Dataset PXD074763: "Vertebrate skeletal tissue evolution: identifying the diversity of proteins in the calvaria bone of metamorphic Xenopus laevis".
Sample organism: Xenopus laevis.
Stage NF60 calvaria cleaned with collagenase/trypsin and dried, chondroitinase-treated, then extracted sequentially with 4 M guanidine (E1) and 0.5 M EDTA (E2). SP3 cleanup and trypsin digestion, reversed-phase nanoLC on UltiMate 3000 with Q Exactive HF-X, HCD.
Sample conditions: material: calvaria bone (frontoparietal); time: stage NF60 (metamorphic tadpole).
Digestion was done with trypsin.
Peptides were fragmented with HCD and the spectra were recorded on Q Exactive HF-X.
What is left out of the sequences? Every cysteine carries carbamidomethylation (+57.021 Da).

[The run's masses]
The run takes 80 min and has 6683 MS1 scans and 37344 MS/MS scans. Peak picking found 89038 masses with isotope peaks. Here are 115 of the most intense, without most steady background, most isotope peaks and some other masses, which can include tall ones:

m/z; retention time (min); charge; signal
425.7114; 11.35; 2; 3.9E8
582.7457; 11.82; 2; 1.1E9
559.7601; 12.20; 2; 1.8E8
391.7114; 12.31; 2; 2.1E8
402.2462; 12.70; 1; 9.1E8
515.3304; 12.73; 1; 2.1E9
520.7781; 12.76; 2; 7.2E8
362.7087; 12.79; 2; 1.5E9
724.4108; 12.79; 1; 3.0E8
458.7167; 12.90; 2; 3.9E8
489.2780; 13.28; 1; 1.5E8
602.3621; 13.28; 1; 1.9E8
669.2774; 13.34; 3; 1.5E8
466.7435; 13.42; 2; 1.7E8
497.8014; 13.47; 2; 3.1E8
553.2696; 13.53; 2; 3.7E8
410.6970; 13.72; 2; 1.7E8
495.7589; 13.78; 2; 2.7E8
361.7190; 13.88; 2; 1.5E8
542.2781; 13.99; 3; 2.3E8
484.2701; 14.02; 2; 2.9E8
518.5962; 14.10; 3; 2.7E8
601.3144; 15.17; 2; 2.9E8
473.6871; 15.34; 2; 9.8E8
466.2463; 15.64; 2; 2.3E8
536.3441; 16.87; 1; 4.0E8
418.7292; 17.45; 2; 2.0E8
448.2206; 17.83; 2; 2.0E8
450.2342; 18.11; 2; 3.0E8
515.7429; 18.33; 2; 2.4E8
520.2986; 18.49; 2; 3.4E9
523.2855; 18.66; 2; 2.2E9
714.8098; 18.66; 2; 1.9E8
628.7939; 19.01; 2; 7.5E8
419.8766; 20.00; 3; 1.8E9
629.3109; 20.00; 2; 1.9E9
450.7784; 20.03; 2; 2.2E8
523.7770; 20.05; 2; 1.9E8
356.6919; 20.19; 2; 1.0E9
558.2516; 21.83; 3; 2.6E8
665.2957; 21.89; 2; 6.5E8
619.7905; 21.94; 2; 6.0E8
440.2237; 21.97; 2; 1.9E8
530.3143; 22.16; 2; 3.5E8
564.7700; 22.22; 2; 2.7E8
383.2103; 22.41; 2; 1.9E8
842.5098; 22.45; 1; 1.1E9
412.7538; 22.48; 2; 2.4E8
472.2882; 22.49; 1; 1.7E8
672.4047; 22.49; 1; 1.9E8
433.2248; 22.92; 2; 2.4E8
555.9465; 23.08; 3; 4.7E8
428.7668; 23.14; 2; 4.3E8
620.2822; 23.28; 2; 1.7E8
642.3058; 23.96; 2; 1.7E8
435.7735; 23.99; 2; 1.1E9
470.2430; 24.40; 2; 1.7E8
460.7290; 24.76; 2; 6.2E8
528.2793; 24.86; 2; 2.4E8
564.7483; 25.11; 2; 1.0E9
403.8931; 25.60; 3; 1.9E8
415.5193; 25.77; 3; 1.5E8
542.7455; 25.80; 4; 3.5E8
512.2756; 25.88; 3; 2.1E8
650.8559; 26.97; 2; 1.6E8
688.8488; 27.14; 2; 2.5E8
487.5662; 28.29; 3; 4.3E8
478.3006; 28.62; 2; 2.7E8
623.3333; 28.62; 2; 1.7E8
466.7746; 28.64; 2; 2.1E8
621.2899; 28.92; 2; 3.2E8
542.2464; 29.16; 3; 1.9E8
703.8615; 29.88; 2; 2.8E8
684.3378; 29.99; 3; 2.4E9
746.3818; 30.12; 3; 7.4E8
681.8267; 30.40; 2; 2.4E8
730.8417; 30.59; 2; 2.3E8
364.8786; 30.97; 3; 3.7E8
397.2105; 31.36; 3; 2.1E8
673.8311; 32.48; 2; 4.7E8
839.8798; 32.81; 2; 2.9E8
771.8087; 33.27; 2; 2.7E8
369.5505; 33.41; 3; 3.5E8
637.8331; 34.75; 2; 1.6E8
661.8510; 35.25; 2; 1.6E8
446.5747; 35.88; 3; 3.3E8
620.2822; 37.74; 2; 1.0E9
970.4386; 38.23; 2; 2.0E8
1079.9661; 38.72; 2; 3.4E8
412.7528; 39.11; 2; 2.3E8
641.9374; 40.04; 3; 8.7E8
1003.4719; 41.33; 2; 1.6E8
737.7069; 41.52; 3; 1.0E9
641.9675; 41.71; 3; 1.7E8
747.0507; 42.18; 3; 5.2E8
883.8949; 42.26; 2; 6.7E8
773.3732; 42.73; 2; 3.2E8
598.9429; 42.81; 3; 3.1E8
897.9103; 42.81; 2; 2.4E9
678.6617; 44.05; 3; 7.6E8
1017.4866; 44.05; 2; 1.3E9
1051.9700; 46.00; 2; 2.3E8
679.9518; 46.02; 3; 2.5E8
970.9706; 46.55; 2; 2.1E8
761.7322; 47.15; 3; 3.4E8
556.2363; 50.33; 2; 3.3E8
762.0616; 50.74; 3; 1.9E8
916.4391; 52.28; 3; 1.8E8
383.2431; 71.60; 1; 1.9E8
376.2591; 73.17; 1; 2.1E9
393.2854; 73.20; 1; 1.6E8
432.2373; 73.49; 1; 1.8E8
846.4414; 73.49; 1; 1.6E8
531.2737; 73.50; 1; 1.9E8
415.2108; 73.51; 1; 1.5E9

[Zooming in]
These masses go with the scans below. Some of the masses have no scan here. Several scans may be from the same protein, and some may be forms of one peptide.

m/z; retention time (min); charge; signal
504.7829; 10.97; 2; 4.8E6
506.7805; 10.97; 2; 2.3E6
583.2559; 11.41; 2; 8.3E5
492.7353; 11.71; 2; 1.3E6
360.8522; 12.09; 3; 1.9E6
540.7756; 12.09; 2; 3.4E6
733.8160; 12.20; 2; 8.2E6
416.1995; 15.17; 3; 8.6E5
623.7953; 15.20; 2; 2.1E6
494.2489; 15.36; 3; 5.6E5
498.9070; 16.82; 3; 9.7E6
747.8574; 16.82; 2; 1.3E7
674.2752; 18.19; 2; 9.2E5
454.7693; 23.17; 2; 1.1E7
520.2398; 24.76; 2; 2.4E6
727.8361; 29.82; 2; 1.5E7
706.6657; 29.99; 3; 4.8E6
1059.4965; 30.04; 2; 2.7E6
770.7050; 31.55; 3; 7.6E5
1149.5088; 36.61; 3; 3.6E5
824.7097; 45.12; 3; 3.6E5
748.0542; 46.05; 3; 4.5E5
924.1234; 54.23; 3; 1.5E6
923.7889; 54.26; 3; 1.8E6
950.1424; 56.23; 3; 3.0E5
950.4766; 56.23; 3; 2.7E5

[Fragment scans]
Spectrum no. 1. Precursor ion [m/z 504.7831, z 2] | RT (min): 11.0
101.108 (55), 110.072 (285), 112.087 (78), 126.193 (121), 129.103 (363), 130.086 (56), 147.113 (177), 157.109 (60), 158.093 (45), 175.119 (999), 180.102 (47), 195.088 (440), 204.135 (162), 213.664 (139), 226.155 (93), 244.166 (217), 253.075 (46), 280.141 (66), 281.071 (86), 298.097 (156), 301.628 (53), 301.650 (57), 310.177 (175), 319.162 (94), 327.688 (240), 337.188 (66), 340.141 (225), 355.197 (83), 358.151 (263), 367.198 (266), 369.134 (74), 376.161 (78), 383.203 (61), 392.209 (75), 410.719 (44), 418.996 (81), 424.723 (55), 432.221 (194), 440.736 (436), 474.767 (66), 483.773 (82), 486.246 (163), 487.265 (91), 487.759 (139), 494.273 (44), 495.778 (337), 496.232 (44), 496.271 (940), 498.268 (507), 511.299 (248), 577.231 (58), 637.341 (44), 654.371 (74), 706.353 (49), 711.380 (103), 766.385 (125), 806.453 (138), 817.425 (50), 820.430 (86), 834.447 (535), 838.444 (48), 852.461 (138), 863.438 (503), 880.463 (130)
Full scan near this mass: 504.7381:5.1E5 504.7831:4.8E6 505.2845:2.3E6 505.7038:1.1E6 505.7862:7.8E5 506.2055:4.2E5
Peak annotations: {"y1": 175.12, "y4": 498.27, "y5": 654.37, "y5++": 327.69, "y6++": 392.21, "y7": 880.46, "y7++": 440.74, "b2": 226.16, "b3": 355.20, "b4": 511.30, "b7": 834.45, "y1-H2O": 157.11, "y1-NH3": 158.09, "y3-H2O": 383.20, "y5-NH3": 637.34, "y6-NH3": 766.39, "y7-NH3": 863.44, "y7-NH3++": 432.22, "b3-H2O": 337.19, "b4-NH3": 494.27, "b7-NH3": 817.43, "a1": 101.11, "a7": 806.45, "precursor-H2O++": 495.78, "precursor-NH3++": 496.27, "int(PERPPE)": 706.35, "imm(R-NH3)": 112.09}
Hits:
#1 KPERPPER - 99%
Source protein: a variant or close relative of F5/8 type C domain-containing protein (aebp1.L, A0A974HU55)

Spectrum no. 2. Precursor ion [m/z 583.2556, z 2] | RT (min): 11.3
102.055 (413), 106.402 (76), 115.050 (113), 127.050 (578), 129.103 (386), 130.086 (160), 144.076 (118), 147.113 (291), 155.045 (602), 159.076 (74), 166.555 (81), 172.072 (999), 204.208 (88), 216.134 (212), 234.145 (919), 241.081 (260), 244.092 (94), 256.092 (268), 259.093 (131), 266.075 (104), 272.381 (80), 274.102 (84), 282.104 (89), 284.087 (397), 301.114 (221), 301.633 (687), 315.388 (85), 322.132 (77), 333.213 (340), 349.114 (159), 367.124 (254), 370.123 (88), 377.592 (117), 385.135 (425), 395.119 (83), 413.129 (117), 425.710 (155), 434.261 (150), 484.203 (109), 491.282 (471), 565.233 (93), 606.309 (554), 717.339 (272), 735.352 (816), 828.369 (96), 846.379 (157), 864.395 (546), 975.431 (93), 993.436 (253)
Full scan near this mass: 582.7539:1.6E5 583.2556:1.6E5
Peak annotations: {"y1": 147.11, "y2": 234.15, "y3": 333.21, "y4": 434.26, "y5": 491.28, "y6": 606.31, "y7": 735.35, "y8": 864.40, "y9": 993.44, "b2": 172.07, "b3": 301.11, "y1-H2O": 129.10, "y1-NH3": 130.09, "y2-H2O": 216.13, "y7-H2O": 717.34, "y8-H2O": 846.38, "y9-H2O": 975.43, "b2-NH3": 155.05, "b3-NH3": 284.09, "b4-NH3": 413.13, "a2": 144.08, "int(GT)": 159.08, "int(EE-H2O)": 241.08, "int(NE)": 244.09, "int(DGT-H2O)": 256.09, "int(EE)": 259.09, "int(DGT)": 274.10, "imm(E)": 102.06}
Hits:
#1 GNEEEDGTVSK with an M+1 precursor - 99%
Source protein: F5/8 type C domain-containing protein (aebp1.L, A0A974HU55)

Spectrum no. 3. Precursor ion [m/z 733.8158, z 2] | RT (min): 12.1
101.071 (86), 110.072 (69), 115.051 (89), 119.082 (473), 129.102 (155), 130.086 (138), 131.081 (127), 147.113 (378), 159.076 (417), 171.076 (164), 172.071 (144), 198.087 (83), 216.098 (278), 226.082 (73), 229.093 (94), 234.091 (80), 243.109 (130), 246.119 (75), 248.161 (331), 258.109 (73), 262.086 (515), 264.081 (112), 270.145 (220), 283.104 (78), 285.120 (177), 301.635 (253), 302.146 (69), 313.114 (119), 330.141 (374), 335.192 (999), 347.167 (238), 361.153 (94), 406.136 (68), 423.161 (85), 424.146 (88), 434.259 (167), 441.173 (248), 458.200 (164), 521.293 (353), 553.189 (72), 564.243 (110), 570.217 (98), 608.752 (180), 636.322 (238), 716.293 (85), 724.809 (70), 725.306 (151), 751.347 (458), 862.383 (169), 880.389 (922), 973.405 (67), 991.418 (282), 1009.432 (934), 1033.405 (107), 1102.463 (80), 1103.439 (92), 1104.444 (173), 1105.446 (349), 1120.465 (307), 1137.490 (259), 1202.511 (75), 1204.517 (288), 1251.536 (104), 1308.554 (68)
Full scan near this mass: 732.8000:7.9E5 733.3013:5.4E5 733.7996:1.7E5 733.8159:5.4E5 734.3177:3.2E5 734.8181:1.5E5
Peak annotations: {"y1": 147.11, "y2": 248.16, "y3": 335.19, "y4": 434.26, "y5": 521.29, "y6": 636.32, "y7": 751.35, "y8": 880.39, "y9": 1009.43, "y10": 1137.49, "y11": 1251.54, "y12": 1308.55, "b2": 159.08, "b3": 216.10, "b4": 330.14, "b5": 458.20, "y1-H2O": 129.10, "y1-NH3": 130.09, "y8-H2O": 862.38, "y9-H2O": 991.42, "y10-NH3": 1120.47, "b3-H2O": 198.09, "b4-NH3": 313.11, "b5-NH3": 441.17, "b6-NH3": 570.22, "a2": 131.08, "a4": 302.15, "precursor-H2O++": 724.81, "precursor-NH3++": 725.31, "int(GG)": 115.05, "int(GN)": 172.07, "int(GGN)": 229.09, "int(NQ)": 243.11, "int(QE)": 258.11, "imm(Q)": 101.07}
Hits:
#1 TGGNQEEDDSVSTK - 99%
Source protein: a variant or close relative of F5/8 type C domain-containing protein (aebp1.L, A0A974HU55)

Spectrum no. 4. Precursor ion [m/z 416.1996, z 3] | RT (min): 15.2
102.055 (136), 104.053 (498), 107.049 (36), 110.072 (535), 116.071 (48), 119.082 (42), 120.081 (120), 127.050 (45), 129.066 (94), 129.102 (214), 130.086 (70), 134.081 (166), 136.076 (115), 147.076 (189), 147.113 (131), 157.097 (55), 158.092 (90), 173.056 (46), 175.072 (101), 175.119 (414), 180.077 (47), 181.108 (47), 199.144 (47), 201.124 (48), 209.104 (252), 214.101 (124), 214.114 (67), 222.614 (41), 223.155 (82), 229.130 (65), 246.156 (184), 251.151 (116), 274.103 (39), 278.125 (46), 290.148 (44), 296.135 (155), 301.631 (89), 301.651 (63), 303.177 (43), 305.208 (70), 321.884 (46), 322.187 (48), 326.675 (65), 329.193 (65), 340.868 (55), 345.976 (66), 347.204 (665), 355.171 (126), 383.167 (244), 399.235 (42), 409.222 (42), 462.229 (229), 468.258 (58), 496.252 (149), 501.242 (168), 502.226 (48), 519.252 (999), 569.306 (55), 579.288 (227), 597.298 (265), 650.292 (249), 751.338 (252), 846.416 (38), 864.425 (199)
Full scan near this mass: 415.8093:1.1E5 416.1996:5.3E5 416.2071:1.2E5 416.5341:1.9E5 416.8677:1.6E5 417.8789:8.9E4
Peak annotations: {"y1": 175.12, "y2": 246.16, "y3": 347.20, "y4": 462.23, "y5": 519.25, "y6": 650.29, "y7": 751.34, "y8": 864.43, "y9++": 501.24, "b2": 175.07, "b4": 383.17, "b5": 496.25, "b6": 597.30, "y1-NH3": 158.09, "y2-NH3": 229.13, "y3-H2O": 329.19, "y4-H2O++": 222.61, "y5-NH3": 502.23, "y8-H2O": 846.42, "b6-H2O": 579.29, "b6-H2O++": 290.15, "a2": 147.08, "a4": 355.17, "a5": 468.26, "a6": 569.31, "int(GD)": 173.06, "int(AH-CO)": 181.11, "int(AH)": 209.10, "int(HL-CO)": 223.16, "int(HL)": 251.15, "int(GDT)": 274.10, "int(SAH-H2O)": 278.13, "int(SAH)": 296.14, "int(AHL)": 322.19, "int(SAHL)": 409.22, "imm(M)": 104.05, "imm(H)": 110.07}
Hits:
#1 SSAHLTMGDTAR - 99%
Source protein: a variant or close relative of F5/8 type C domain-containing protein (aebp1.L, A0A974HU55)

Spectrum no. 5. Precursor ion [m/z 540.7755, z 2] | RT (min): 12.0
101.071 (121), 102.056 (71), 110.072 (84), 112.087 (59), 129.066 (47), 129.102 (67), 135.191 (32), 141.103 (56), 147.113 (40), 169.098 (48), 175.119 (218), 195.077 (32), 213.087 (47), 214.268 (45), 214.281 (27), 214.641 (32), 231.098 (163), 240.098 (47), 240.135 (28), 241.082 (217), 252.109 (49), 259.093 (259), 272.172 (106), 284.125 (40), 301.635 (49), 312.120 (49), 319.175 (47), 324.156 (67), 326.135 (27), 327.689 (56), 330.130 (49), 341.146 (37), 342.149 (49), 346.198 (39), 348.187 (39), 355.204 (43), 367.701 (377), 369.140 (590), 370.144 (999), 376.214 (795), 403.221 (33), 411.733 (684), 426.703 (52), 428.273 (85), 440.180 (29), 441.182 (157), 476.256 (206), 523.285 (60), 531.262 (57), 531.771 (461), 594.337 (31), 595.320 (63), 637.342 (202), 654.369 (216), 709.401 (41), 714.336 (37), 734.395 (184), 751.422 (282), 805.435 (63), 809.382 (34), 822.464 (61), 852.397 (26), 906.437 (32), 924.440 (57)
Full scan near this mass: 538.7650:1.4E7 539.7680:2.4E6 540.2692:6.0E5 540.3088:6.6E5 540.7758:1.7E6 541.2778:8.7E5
Peak annotations: {"y1": 175.12, "y2": 272.17, "y3": 428.27, "y5": 654.37, "y5++": 327.69, "y6": 751.42, "y6++": 376.21, "y7": 822.46, "y7++": 411.73, "y8++": 476.26, "b2": 259.09, "b3": 330.13, "b7": 809.38, "b8": 906.44, "y5-NH3": 637.34, "y5-NH3++": 319.18, "y6-NH3": 734.40, "y6-NH3++": 367.70, "y7-NH3": 805.44, "y7-NH3++": 403.22, "b2-H2O": 241.08, "b3-H2O": 312.12, "a1": 102.06, "a2": 231.10, "precursor-H2O++": 531.77, "int(AP-CO)": 141.10, "int(AP)": 169.10, "int(PPE)": 324.16, "imm(R-NH3)": 112.09}
Hits:
#1 EEAPPERPR - 99%
Source protein: a variant or close relative of F5/8 type C domain-containing protein (aebp1.L, A0A974HU55)

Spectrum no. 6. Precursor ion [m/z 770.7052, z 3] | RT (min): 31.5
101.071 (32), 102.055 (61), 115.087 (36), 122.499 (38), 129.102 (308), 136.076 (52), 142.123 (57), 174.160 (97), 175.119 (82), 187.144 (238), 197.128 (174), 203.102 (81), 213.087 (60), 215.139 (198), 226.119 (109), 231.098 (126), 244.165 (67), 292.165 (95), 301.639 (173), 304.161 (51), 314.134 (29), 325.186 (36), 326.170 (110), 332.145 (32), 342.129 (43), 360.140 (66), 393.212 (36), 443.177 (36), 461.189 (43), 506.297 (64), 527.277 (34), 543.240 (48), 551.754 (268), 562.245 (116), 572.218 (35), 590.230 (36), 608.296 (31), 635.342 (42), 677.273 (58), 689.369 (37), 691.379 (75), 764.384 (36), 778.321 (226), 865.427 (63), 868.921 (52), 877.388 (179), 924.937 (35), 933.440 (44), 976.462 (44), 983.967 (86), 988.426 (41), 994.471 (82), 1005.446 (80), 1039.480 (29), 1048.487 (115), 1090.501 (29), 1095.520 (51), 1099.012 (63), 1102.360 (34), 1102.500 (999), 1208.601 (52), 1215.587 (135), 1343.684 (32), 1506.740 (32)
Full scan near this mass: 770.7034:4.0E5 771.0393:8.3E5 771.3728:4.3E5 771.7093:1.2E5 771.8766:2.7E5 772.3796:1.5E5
Peak annotations: {"y1": 175.12, "y2": 304.16, "y4": 562.25, "y5": 677.27, "y6": 778.32, "y7": 877.39, "y8": 1005.45, "y9": 1102.50, "y9++": 551.75, "y10": 1215.59, "y10++": 608.30, "y11": 1343.68, "y12": 1506.74, "y14++": 868.92, "y15++": 933.44, "y16++": 983.97, "y17++": 1048.49, "y18++": 1099.01, "b2": 215.14, "b9": 1095.52, "b10": 1208.60, "y8-NH3": 988.43, "y9-NH3++": 543.24, "y17-H2O++": 1039.48, "y18-NH3++": 1090.50, "b2-H2O": 197.13, "b3-H2O": 326.17, "a2": 187.14, "int(TE-CO)": 203.10, "int(TE-H2O)": 213.09, "int(PQ)": 226.12, "int(TE)": 231.10, "int(YK)": 292.17, "int(TET-H2O)": 314.13, "int(PQV)": 325.19, "int(TET)": 332.15, "int(ETE-H2O)": 342.13, "int(ETE)": 360.14, "int(TYK)": 393.21, "int(TETE)": 461.19, "int(TYKI)": 506.30, "imm(Q)": 101.07, "imm(E)": 102.06, "imm(Y)": 136.08}
Hits:
#1 ITETEETYKIPQVTDEEER - 99%
Source protein: a variant or close relative of F5/8 type C domain-containing protein (aebp1.L, A0A974HU55)

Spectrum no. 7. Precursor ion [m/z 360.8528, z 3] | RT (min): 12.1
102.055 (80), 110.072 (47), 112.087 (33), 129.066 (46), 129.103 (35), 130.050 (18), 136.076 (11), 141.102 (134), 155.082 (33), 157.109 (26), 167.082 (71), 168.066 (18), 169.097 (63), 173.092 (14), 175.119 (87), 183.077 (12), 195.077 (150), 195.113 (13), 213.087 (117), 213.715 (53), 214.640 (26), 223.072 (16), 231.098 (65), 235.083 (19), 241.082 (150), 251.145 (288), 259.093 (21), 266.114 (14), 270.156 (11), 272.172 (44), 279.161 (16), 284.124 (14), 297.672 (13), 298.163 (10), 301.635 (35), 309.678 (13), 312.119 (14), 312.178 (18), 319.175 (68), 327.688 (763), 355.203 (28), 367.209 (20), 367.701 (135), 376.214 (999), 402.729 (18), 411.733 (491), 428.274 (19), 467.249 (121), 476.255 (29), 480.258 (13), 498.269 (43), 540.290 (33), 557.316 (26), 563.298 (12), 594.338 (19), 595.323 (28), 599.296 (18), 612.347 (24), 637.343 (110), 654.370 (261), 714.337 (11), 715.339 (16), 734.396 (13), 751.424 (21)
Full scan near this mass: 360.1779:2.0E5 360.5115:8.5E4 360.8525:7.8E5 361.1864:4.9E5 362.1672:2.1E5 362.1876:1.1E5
Same neutral mass as scan 5, in a different charge state and at about the same time. The peaks in common include scan 5's y2, y3, y5, y5++, y6, y6++, y7++ and y8++.
Peak annotations: {"y1": 175.12, "y2": 272.17, "y3": 428.27, "y3++": 214.64, "y4": 557.32, "y4++": 279.16, "y5": 654.37, "y5++": 327.69, "y6": 751.42, "y6++": 376.21, "y6+++": 251.15, "y7++": 411.73, "y8++": 476.26, "b2": 259.09, "y1-H2O": 157.11, "y4-NH3": 540.29, "y4-H2O++": 270.16, "y5-NH3": 637.34, "y5-NH3++": 319.18, "y6-NH3": 734.40, "y6-H2O++": 367.21, "y6-NH3++": 367.70, "y7-H2O++": 402.73, "y8-H2O++": 467.25, "b2-H2O": 241.08, "b3-H2O": 312.12, "a1": 102.06, "a2": 231.10, "int(AP-CO)": 141.10, "int(AP)": 169.10, "int(PP)": 195.11, "int(PPER)": 480.26, "imm(R-NH3)": 112.09}
Hits:
#1 EEAPPERPR - 99%
Source protein: a variant or close relative of F5/8 type C domain-containing protein (aebp1.L, A0A974HU55)

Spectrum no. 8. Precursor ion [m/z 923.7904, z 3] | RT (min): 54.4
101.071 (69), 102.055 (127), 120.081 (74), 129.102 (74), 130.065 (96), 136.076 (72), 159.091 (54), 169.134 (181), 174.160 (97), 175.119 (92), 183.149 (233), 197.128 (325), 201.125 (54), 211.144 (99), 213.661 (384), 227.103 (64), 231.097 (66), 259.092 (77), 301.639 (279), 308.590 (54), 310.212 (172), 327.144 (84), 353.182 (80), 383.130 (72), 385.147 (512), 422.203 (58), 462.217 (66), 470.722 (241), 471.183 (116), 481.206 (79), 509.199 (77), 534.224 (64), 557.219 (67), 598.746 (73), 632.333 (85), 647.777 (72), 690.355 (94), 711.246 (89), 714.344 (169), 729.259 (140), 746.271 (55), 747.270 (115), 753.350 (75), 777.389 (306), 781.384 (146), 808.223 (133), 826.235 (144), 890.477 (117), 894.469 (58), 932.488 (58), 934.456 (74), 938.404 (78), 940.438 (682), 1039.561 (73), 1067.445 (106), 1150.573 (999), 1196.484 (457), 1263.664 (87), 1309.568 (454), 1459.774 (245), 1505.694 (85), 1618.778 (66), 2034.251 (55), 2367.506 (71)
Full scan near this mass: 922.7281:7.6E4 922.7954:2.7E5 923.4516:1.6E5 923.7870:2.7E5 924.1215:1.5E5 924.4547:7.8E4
Peak annotations: {"y1": 175.12, "y6": 714.34, "y7++": 422.20, "y8": 940.44, "y8++": 470.72, "y10": 1150.57, "y11": 1263.66, "y11++": 632.33, "y13": 1459.77, "b8": 938.40, "b9": 1067.45, "b9++": 534.22, "b10": 1196.48, "b10++": 598.75, "b11": 1309.57, "b13": 1505.69, "b13++": 753.35, "b14": 1618.78, "int(PV-CO)": 169.13, "int(IP-CO)": 183.15, "int(PV)": 197.13, "int(IP)": 211.14, "int(PE)": 227.10, "int(ET)": 231.10, "int(EE)": 259.09, "int(IPV)": 310.21, "imm(E)": 102.06, "imm(W)": 159.09}
Hits:
#1 IHGGEEWEEEIPVLPIPETPEPDR with an M+1 precursor - 90%
Source protein: a variant or close relative of F5/8 type C domain-containing protein (aebp1.L, A0A974HU55)

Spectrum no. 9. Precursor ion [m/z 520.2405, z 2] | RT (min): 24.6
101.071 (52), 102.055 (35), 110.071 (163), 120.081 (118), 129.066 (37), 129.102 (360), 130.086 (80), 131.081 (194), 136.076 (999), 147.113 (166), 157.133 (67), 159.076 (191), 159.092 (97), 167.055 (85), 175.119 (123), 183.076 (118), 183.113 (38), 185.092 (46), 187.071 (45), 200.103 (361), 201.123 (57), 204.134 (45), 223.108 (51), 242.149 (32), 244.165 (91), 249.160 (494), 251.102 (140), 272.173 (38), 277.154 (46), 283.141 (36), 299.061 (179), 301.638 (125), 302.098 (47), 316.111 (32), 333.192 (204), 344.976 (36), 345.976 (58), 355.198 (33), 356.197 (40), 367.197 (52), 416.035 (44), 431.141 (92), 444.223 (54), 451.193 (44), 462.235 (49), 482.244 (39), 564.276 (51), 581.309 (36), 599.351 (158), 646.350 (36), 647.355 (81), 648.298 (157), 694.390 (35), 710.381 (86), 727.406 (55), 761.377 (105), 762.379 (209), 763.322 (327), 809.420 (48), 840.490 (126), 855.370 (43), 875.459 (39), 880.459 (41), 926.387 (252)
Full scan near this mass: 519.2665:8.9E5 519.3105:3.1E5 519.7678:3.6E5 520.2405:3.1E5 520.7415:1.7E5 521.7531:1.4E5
Peak annotations: {"y1": 147.11, "y2": 333.19, "y3": 462.24, "y5": 648.30, "y6": 763.32, "y7": 926.39, "b2": 277.15, "y1-H2O": 129.10, "y1-NH3": 130.09, "y3-H2O": 444.22, "a2": 249.16, "int(DGE)": 302.10, "int(GEE)": 316.11, "int(DGEE)": 431.14, "imm(E)": 102.06, "imm(Y)": 136.08, "imm(W)": 159.09}
Hits:
#1 IYDGEEWK - 99%
Source protein: F5/8 type C domain-containing protein (aebp1.L, A0A974HU55)

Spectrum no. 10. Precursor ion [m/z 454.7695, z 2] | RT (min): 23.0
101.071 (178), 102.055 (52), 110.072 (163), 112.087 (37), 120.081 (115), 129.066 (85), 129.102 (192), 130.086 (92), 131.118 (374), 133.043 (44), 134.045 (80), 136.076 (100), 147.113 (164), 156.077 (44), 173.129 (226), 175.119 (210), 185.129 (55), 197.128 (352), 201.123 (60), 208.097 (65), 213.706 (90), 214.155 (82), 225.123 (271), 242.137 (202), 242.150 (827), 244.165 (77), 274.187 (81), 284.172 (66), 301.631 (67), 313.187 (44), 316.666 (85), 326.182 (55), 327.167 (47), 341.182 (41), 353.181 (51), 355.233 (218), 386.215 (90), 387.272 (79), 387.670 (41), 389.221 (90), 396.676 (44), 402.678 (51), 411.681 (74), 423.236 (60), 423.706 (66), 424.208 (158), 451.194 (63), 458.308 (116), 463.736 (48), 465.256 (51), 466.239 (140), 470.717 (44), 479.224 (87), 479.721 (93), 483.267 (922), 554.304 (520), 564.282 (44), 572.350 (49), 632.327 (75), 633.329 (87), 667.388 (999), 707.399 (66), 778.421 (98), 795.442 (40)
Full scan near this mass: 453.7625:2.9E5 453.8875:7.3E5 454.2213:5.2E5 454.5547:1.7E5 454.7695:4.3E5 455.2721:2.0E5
Peak annotations: {"y1": 175.12, "y4": 386.22, "y5": 483.27, "y5++": 242.14, "y6": 554.30, "y7": 667.39, "y8": 795.44, "b2": 242.15, "b3": 355.23, "y5-NH3": 466.24, "y8-NH3": 778.42, "b2-NH3": 225.12, "a2": 214.16, "int(LA)": 185.13, "int(QLA)": 313.19, "imm(Q)": 101.07, "imm(R-NH3)": 112.09}
Hits:
#1 LQLAPPGGR - 95%
Source protein: a variant or close relative of F5/8 type C domain-containing protein (aebp1.L, A0A974HU55)

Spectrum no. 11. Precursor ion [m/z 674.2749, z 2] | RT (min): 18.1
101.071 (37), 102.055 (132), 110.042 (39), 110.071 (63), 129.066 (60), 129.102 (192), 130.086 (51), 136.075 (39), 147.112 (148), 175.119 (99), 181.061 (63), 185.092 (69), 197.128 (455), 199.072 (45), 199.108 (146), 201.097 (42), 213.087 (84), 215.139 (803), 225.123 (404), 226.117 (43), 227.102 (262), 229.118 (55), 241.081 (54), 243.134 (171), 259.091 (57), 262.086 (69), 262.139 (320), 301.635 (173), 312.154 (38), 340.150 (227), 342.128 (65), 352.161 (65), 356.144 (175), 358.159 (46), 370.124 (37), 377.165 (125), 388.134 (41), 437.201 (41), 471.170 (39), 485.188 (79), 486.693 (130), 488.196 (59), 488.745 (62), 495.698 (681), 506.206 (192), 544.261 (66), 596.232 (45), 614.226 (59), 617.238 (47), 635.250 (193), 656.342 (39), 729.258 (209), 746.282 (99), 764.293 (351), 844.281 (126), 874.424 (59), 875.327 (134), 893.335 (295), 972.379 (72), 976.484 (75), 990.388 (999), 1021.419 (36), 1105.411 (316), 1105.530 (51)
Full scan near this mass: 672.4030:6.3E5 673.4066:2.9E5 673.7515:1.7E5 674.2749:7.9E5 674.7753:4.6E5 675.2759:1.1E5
Peak annotations: {"y1": 147.11, "y2": 262.14, "y3": 377.17, "y4": 506.21, "y5": 635.25, "y6": 764.29, "y7": 893.34, "y8": 990.39, "y8++": 495.70, "y9": 1105.41, "b2": 243.13, "b3": 358.16, "y1-H2O": 129.10, "y1-NH3": 130.09, "y4-H2O": 488.20, "y5-H2O": 617.24, "y6-H2O": 746.28, "y7-H2O": 875.33, "y8-H2O": 972.38, "y8-H2O++": 486.69, "b2-H2O": 225.12, "b3-H2O": 340.15, "b4-H2O": 437.20, "a1": 102.06, "a2": 215.14, "int(DP-CO)": 185.09, "int(PE-CO)": 199.11, "int(DP)": 213.09, "int(PE)": 227.10, "int(LD)": 229.12, "int(EE-H2O)": 241.08, "int(EE)": 259.09, "int(DPE)": 342.13, "int(PEE)": 356.14, "int(EEE-H2O)": 370.12, "int(EEE)": 388.13, "int(DPEE)": 471.17, "int(PEEE)": 485.19, "int(PEEEE)": 614.23, "int(PEEEED)": 729.26}
Hits:
#1 ELDPEEEEDDK - 99%
Source protein: F5/8 type C domain-containing protein (aebp1.L, A0A974HU55)

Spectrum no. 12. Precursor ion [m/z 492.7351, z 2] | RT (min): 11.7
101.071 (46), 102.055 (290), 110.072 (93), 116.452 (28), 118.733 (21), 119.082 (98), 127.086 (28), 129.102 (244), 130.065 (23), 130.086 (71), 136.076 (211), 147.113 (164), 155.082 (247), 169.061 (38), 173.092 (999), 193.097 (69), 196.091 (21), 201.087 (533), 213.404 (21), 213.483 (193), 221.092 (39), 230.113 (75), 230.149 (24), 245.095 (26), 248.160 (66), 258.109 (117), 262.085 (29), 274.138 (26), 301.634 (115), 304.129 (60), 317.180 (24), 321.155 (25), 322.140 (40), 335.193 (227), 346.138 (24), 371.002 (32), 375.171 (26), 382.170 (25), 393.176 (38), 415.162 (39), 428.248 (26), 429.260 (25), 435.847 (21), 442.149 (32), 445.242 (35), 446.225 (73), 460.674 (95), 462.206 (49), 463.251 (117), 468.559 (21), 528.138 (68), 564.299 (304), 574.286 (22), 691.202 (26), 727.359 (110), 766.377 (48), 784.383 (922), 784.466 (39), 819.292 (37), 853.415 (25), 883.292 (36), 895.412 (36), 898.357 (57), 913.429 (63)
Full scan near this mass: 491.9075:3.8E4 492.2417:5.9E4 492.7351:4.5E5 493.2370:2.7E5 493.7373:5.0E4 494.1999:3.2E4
Peak annotations: {"y1": 147.11, "y2": 248.16, "y3": 335.19, "y4": 463.25, "y5": 564.30, "y6": 727.36, "y7": 784.38, "y8": 913.43, "b2": 201.09, "b3": 258.11, "y1-H2O": 129.10, "y1-NH3": 130.09, "y2-H2O": 230.15, "y3-H2O": 317.18, "y4-H2O": 445.24, "y4-NH3": 446.23, "y5-NH3++": 274.14, "y7-H2O": 766.38, "y8-H2O": 895.41, "a2": 173.09, "a3": 230.11, "int(GY-CO)": 193.10, "int(GY)": 221.09, "int(GYT-H2O)": 304.13, "int(GYT)": 322.14, "int(YTQ)": 393.18, "imm(Q)": 101.07, "imm(E)": 102.06, "imm(Y)": 136.08}
Hits:
#1 AEGYTQSTK - 99%
Source protein: a variant or close relative of F5/8 type C domain-containing protein (aebp1.L, A0A974HU55)

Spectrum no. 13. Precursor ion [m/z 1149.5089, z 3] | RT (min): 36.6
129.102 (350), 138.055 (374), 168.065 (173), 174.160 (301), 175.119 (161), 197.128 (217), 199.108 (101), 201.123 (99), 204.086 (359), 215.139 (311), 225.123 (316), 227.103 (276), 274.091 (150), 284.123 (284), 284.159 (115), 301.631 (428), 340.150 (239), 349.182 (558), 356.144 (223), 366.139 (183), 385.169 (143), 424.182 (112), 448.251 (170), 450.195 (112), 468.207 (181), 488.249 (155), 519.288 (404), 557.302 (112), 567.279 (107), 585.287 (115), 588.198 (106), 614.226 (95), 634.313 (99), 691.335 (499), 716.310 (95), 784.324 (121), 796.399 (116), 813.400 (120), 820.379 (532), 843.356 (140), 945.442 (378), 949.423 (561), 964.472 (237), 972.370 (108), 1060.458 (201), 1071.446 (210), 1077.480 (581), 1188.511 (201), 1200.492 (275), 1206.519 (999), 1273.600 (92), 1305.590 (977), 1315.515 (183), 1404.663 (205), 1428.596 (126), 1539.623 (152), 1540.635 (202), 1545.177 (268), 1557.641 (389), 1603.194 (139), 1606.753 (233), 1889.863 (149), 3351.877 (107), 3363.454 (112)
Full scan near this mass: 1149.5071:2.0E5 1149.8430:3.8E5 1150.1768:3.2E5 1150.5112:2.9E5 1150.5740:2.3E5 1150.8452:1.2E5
Peak annotations: {"y1": 175.12, "y3": 349.18, "y4": 448.25, "y5": 519.29, "y6": 634.31, "y7": 691.34, "y8": 820.38, "y9": 949.42, "y10": 1077.48, "y11": 1206.52, "y12": 1305.59, "y13": 1404.66, "y15": 1606.75, "y18": 1889.86, "y18++": 945.44, "y28++": 1545.18, "b12": 1428.60, "b13": 1557.64, "y10-NH3": 1060.46, "y11-H2O": 1188.51, "b2-H2O": 225.12, "b3-H2O": 340.15, "b13-H2O": 1539.62, "a2": 215.14, "int(PE-CO)": 199.11, "int(TV)": 201.12, "int(PE)": 227.10, "int(EPG)": 284.12, "int(PEE)": 356.14, "int(PGET)": 385.17, "int(PGETTV)": 585.29, "int(PEEEE)": 614.23, "b13-H2O isotope": 1540.64}
Hits:
#1 ELDPEEEEDDKVEPGETTVVEQEEGDAVSSR - 99%
Source protein: F5/8 type C domain-containing protein (aebp1.L, A0A974HU55)

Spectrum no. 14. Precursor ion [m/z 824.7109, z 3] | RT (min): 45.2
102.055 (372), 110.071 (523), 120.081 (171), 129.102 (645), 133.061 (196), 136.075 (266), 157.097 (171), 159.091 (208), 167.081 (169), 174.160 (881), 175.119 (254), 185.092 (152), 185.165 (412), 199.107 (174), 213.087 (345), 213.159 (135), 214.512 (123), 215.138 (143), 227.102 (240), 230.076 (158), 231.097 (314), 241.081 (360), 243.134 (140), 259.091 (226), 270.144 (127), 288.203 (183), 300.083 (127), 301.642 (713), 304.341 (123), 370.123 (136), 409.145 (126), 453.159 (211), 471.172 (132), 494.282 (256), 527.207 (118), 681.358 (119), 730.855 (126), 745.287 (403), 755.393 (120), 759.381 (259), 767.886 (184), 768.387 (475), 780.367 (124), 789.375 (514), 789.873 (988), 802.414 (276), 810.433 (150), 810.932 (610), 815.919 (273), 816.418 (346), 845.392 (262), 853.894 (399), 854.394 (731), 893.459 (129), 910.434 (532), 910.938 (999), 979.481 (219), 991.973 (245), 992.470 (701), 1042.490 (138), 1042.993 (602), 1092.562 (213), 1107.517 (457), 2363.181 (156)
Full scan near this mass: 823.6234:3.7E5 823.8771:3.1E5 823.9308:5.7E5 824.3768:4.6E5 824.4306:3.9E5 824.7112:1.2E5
Peak annotations: {"y1": 175.12, "y3": 494.28, "y12++": 789.38, "y13++": 853.89, "y14++": 910.43, "y15++": 991.97, "y16++": 1042.49, "b2": 259.09, "y12-H2O++": 780.37, "y13-NH3++": 845.39, "b2-H2O": 241.08, "b3-H2O": 370.12, "b4-H2O": 471.17, "a1": 102.06, "a2": 231.10, "imm(Y)": 136.08, "y12++ isotope": 789.87, "y13++ isotope": 854.39, "y14++ isotope": 910.94, "y15++ isotope": 992.47, "y16++ isotope": 1042.99}
Hits:
#1 EEETYIEPEIIEEEEDRYR with an M+1 precursor - 90%
Source protein: F5/8 type C domain-containing protein (aebp1.L, A0A974HU55)

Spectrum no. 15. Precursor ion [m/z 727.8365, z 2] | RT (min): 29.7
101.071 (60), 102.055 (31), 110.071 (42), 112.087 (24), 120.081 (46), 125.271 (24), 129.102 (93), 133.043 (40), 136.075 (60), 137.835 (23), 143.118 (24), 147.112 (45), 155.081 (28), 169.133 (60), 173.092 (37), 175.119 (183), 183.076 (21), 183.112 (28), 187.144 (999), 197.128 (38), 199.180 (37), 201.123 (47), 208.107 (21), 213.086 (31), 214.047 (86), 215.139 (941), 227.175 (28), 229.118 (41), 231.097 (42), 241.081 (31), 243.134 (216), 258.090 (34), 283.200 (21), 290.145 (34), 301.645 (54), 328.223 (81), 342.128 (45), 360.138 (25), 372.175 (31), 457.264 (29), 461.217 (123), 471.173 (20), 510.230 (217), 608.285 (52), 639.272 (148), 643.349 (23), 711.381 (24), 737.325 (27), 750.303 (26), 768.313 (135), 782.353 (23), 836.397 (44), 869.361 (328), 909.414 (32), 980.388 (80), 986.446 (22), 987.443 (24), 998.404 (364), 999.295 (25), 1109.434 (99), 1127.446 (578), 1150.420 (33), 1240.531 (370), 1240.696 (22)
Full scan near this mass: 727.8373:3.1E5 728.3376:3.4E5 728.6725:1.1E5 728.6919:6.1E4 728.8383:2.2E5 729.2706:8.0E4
Peak annotations: {"y1": 175.12, "y2": 290.15, "y4": 510.23, "y5": 639.27, "y6": 768.31, "y7": 869.36, "y8": 998.40, "y9": 1127.45, "y10": 1240.53, "b2": 215.14, "b3": 328.22, "b4": 457.26, "y6-H2O": 750.30, "y8-H2O": 980.39, "y9-H2O": 1109.43, "b2-H2O": 197.13, "a2": 187.14, "int(LI-CO)": 199.18, "int(ET-H2O)": 213.09, "int(LI)": 227.18, "int(ET)": 231.10, "int(IE)": 243.13, "int(EET-H2O)": 342.13, "int(EET)": 360.14, "int(IEE)": 372.18, "imm(E)": 102.06, "imm(R-NH3)": 112.09, "imm(Y)": 136.08}
Hits:
#1 TLIEETEEGYDR - 99%
Source protein: a variant or close relative of F5/8 type C domain-containing protein (aebp1.L, A0A974HU55)

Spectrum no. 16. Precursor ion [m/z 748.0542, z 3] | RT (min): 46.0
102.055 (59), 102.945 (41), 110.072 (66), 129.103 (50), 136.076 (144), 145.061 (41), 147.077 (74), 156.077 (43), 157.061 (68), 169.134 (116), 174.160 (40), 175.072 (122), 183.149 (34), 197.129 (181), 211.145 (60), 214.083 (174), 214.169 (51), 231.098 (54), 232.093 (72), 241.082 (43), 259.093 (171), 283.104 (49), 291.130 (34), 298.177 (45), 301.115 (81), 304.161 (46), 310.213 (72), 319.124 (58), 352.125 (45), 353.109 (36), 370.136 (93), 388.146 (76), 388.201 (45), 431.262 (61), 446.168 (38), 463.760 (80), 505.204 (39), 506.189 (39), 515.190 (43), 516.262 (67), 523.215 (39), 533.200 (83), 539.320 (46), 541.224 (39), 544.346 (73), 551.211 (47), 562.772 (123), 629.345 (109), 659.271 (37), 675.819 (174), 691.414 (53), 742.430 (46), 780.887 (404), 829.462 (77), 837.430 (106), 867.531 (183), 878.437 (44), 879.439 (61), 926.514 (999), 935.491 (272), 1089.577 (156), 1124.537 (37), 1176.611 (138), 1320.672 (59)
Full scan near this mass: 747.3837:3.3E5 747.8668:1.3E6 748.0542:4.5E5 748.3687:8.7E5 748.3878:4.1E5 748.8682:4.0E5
Peak annotations: {"y2": 304.16, "y9": 1124.54, "y9++": 562.77, "y11++": 675.82, "y13++": 780.89, "y14++": 837.43, "y16++": 935.49, "b2": 259.09, "b2-H2O": 241.08, "a1": 102.06, "a2": 231.10, "int(IPV)": 310.21}
Hits:
#1 EEIPVLPIPEPPEPDREER with an M+1 precursor - 90%
Source protein: F5/8 type C domain-containing protein (aebp1.L, A0A974HU55)

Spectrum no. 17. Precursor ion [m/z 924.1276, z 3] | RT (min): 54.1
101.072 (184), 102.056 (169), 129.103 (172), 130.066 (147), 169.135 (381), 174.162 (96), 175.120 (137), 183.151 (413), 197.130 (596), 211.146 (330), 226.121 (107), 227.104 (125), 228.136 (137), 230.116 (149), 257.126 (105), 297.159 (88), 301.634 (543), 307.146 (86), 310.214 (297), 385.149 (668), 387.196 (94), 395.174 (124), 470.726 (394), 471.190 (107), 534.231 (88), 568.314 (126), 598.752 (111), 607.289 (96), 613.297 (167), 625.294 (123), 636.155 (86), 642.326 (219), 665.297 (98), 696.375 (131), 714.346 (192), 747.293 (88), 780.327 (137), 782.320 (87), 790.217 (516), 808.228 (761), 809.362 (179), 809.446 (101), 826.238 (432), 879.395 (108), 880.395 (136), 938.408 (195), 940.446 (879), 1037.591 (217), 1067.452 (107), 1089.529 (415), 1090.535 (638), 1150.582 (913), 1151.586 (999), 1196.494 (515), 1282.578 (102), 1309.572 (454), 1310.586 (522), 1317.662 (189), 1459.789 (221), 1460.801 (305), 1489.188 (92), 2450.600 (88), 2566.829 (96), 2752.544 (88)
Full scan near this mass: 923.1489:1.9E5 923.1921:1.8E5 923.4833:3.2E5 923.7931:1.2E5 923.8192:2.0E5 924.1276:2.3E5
Peak annotations: {"y1": 175.12, "y3": 387.20, "y5": 613.30, "y6": 714.35, "y8": 940.45, "y8++": 470.73, "y10": 1150.58, "y13": 1459.79, "b7": 809.36, "b8": 938.41, "b9": 1067.45, "b9++": 534.23, "b10": 1196.49, "b10++": 598.75, "b11": 1309.57, "int(IPV)": 310.21, "imm(E)": 102.06, "y10 isotope": 1151.59, "b11 isotope": 1310.59, "y13 isotope": 1460.80}
Hits:
#1 IHGGEEWEEEIPVLPIPETPEPDR with an M+2 precursor - 90%
Source protein: a variant or close relative of F5/8 type C domain-containing protein (aebp1.L, A0A974HU55)

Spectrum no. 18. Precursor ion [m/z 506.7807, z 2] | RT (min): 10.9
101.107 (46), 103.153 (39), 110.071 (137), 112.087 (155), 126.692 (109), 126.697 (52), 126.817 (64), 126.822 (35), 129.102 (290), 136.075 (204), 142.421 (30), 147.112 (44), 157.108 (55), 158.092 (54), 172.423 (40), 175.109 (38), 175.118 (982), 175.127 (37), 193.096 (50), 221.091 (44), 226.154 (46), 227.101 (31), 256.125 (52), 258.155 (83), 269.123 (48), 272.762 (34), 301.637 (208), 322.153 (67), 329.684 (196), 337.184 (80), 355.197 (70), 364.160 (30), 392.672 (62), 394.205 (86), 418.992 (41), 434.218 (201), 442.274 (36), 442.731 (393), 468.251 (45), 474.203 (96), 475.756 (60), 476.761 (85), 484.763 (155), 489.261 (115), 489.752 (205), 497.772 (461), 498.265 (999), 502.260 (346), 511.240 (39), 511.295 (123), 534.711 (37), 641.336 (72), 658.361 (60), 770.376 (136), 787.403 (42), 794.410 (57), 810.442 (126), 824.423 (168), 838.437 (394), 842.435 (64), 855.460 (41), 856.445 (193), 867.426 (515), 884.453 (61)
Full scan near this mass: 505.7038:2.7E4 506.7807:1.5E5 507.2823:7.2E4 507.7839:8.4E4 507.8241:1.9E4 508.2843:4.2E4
Peak annotations: {"y1": 175.12, "y4": 502.26, "y5": 658.36, "y5++": 329.68, "y6": 787.40, "y6++": 394.21, "y7": 884.45, "y7++": 442.73, "b2": 226.15, "b3": 355.20, "b4": 511.30, "b7": 838.44, "y1-H2O": 157.11, "y1-NH3": 158.09, "y5-NH3": 641.34, "y6-NH3": 770.38, "y7-NH3": 867.43, "y7-NH3++": 434.22, "b3-H2O": 337.18, "a1": 101.11, "a7": 810.44, "precursor-H2O++": 497.77, "precursor-NH3++": 498.27, "int(PE)": 227.10, "imm(R-NH3)": 112.09}
Hits:
#1 KPERPTER - 99%
Source protein: F5/8 type C domain-containing protein (aebp1.L, A0A974HU55)

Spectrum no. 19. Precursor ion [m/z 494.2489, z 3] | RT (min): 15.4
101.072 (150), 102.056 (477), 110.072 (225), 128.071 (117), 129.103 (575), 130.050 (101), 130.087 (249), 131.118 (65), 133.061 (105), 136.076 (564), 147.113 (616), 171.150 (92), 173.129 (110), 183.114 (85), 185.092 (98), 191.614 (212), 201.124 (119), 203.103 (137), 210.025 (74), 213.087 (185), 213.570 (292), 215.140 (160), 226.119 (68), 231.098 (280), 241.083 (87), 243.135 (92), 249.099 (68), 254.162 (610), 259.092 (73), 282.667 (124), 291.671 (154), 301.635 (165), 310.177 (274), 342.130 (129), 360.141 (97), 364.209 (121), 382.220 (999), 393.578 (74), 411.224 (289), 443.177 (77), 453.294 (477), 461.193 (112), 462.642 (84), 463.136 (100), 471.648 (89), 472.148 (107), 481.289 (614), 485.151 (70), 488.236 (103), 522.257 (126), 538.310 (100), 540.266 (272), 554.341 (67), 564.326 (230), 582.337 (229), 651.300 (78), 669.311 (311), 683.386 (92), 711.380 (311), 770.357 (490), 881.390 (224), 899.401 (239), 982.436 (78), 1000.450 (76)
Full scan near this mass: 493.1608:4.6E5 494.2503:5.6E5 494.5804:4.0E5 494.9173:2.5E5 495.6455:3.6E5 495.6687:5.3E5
Peak annotations: {"y1": 147.11, "y2": 310.18, "y3": 411.22, "y4": 540.27, "y5": 669.31, "y6": 770.36, "y7": 899.40, "y8": 1000.45, "b2": 254.16, "b3": 382.22, "b3++": 191.61, "b4": 481.29, "b5": 582.34, "b5++": 291.67, "b6": 711.38, "y1-H2O": 129.10, "y1-NH3": 130.09, "y4-H2O": 522.26, "y5-H2O": 651.30, "y7-H2O": 881.39, "y8-H2O": 982.44, "b3-H2O": 364.21, "b5-H2O": 564.33, "b5-H2O++": 282.67, "a4": 453.29, "a5": 554.34, "a6": 683.39, "int(VT-CO)": 173.13, "int(VT-H2O)": 183.11, "int(VT)": 201.12, "int(TE-CO)": 203.10, "int(TE-H2O)": 213.09, "int(PQ)": 226.12, "int(TE)": 231.10, "int(EE-H2O)": 241.08, "int(EE)": 259.09, "int(ETE-H2O)": 342.13, "int(ETE)": 360.14, "imm(Q)": 101.07, "imm(E)": 102.06, "imm(Y)": 136.08}
Hits:
#1 RPQVTETEETYK - 99%
Source protein: F5/8 type C domain-containing protein (aebp1.L, A0A974HU55)

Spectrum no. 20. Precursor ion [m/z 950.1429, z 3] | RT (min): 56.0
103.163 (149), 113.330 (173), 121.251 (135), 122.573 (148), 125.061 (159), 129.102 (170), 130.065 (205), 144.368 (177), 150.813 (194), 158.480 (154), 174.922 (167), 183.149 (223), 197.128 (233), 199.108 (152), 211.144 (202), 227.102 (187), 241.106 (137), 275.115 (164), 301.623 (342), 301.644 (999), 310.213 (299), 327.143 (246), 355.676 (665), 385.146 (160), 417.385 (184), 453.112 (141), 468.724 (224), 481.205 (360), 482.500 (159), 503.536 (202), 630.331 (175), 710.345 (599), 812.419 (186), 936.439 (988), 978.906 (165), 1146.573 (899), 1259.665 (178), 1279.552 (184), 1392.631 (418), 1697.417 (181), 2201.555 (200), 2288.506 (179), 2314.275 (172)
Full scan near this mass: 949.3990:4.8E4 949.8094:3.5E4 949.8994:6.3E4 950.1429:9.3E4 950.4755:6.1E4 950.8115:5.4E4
Peak annotations: {"y6": 710.35, "y6++": 355.68, "y8": 936.44, "y8++": 468.72, "y10": 1146.57, "y11": 1259.67, "y11++": 630.33, "b10": 1279.55, "b11": 1392.63, "int(IPV)": 310.21}
Hits:
#1 IYDGEEWKEEIPVLPIPEPPEPDR with an M+1 precursor - 90%
Source protein: F5/8 type C domain-containing protein (aebp1.L, A0A974HU55)

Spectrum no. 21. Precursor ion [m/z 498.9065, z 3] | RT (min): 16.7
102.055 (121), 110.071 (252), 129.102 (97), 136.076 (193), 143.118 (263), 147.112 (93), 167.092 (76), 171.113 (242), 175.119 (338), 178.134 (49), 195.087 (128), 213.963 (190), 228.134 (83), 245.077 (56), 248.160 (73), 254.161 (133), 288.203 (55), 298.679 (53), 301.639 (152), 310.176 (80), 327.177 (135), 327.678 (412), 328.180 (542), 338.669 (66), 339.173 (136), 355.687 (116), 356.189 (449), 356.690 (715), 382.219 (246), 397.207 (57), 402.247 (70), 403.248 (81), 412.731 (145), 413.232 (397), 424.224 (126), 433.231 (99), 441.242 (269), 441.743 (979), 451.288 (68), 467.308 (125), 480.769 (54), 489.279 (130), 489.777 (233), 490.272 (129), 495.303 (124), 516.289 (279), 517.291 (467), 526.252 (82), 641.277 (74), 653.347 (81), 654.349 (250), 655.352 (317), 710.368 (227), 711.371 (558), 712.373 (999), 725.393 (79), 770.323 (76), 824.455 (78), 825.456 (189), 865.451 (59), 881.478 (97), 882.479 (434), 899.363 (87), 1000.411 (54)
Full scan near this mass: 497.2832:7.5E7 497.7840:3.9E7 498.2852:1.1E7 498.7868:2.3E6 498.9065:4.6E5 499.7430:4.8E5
Peak annotations: {"y1": 147.11, "y2": 310.18, "y3": 397.21, "y4": 526.25, "y5": 641.28, "y6": 770.32, "y7": 899.36, "y8": 1000.41, "b2": 254.16, "b3": 382.22, "b4": 495.30, "b5++": 298.68, "b6": 725.39, "y1-H2O": 129.10, "a4": 467.31, "imm(E)": 102.06, "imm(Y)": 136.08}
Hits:
#1 RPQITEEDESYK - 90%
Source protein: a variant or close relative of F5/8 type C domain-containing protein (aebp1.L, A0A974HU55)

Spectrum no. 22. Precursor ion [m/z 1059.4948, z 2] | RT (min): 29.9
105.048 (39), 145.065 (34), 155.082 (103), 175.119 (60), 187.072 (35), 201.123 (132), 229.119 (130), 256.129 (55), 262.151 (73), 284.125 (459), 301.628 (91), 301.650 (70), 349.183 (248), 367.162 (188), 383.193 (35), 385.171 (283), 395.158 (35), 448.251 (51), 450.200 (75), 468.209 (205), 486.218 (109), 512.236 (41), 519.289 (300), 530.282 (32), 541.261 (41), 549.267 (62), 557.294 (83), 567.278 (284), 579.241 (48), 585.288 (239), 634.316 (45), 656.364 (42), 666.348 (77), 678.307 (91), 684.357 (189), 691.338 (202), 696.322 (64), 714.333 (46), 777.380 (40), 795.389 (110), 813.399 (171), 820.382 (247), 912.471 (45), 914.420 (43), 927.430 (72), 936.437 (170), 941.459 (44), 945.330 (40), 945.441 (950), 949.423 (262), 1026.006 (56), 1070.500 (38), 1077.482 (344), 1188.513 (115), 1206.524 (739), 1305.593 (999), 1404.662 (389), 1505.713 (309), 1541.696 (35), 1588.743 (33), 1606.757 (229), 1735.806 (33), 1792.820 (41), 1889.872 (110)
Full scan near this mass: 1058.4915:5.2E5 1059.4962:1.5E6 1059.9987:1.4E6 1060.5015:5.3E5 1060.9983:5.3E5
Against scan 13, the neutral mass is about 1328.53 Da lighter. Shared peaks include scan 13's y9, y10, y11, y12, y13, y15, y18 and y18++. Moved by the same mass: scan 13's b13 to 229.12 (b2 here).
Peak annotations: {"y1": 175.12, "y2": 262.15, "y3": 349.18, "y4": 448.25, "y5": 519.29, "y6": 634.32, "y7": 691.34, "y8": 820.38, "y9": 949.42, "y10": 1077.48, "y11": 1206.52, "y12": 1305.59, "y13": 1404.66, "y14": 1505.71, "y15": 1606.76, "y16": 1735.81, "y17": 1792.82, "y18": 1889.87, "y18++": 945.44, "b2": 229.12, "b4": 383.19, "b5": 512.24, "b7": 714.33, "b8": 813.40, "b9": 912.47, "y11-H2O": 1188.51, "y15-H2O": 1588.74, "y18-H2O++": 936.44, "b7-H2O": 696.32, "b8-H2O": 795.39, "a2": 201.12, "int(PG)": 155.08, "int(GE)": 187.07, "int(EPG)": 284.13, "int(PGET)": 385.17, "int(VEQE)": 486.22, "int(PGETTV)": 585.29}
Hits:
#1 VEPGETTVVEQEEGDAVSSR - 99%
Source protein: F5/8 type C domain-containing protein (aebp1.L, A0A974HU55)

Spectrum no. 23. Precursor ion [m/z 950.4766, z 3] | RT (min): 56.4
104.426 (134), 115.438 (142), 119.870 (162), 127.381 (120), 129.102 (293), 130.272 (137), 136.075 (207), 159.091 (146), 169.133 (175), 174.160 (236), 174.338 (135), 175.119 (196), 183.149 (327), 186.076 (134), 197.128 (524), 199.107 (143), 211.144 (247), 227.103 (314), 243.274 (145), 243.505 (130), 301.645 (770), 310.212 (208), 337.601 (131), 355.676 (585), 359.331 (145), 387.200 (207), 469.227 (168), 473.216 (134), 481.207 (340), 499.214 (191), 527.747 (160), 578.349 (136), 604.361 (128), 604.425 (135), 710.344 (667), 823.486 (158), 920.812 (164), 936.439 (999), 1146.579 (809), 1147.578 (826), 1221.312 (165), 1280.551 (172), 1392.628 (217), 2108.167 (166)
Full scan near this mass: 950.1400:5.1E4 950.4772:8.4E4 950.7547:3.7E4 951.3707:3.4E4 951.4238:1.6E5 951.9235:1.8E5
Peak annotations: {"y1": 175.12, "y3": 387.20, "y6": 710.34, "y6++": 355.68, "y8": 936.44, "y10": 1146.58, "b11": 1392.63, "y4-NH3": 499.21, "int(IPV)": 310.21, "int(EEIP)": 469.23, "imm(Y)": 136.08, "imm(W)": 159.09, "y10 isotope": 1147.58}
Hits:
#1 IYDGEEWKEEIPVLPIPEPPEPDR with an M+2 precursor - 90%
Source protein: F5/8 type C domain-containing protein (aebp1.L, A0A974HU55)

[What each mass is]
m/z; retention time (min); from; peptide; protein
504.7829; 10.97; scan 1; KPERPPER; a variant or close relative of aebp1.L
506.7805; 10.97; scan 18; KPERPTER; aebp1.L
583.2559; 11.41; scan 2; GNEEEDGTVSK with an M+1 precursor; aebp1.L
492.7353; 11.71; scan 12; AEGYTQSTK; a variant or close relative of aebp1.L
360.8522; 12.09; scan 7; EEAPPERPR; a variant or close relative of aebp1.L
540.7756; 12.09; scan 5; EEAPPERPR; a variant or close relative of aebp1.L
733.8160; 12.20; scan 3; TGGNQEEDDSVSTK; a variant or close relative of aebp1.L
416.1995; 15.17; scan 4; SSAHLTMGDTAR; a variant or close relative of aebp1.L
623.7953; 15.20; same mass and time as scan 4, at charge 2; SSAHLTMGDTAR; a variant or close relative of aebp1.L
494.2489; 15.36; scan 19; RPQVTETEETYK; aebp1.L
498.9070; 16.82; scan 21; RPQITEEDESYK; a variant or close relative of aebp1.L
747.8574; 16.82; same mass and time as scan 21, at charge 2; RPQITEEDESYK; a variant or close relative of aebp1.L
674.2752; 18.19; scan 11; ELDPEEEEDDK; aebp1.L
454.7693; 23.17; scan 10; LQLAPPGGR; a variant or close relative of aebp1.L
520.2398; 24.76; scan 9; IYDGEEWK; aebp1.L
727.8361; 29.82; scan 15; TLIEETEEGYDR; a variant or close relative of aebp1.L
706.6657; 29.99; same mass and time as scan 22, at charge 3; VEPGETTVVEQEEGDAVSSR; aebp1.L
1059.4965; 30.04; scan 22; VEPGETTVVEQEEGDAVSSR; aebp1.L
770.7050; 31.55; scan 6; ITETEETYKIPQVTDEEER; a variant or close relative of aebp1.L
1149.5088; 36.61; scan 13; ELDPEEEEDDKVEPGETTVVEQEEGDAVSSR; aebp1.L
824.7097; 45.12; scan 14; EEETYIEPEIIEEEEDRYR with an M+1 precursor; aebp1.L
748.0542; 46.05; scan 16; EEIPVLPIPEPPEPDREER with an M+1 precursor; aebp1.L
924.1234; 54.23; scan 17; IHGGEEWEEEIPVLPIPETPEPDR with an M+2 precursor; a variant or close relative of aebp1.L
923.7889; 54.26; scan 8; IHGGEEWEEEIPVLPIPETPEPDR with an M+1 precursor; a variant or close relative of aebp1.L
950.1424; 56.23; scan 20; IYDGEEWKEEIPVLPIPEPPEPDR with an M+1 precursor; aebp1.L
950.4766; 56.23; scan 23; IYDGEEWKEEIPVLPIPEPPEPDR with an M+2 precursor; aebp1.L

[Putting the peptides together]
- Scans 1, 2, 3, 4, 5, 6, 7, 8, 9, 10, 11, 12, 13, 14, 15, 16, 17, 18, 19, 20, 21, 22 and 23: 20 peptides of F5/8 type C domain-containing protein (aebp1.L, A0A974HU55) or of its close relatives.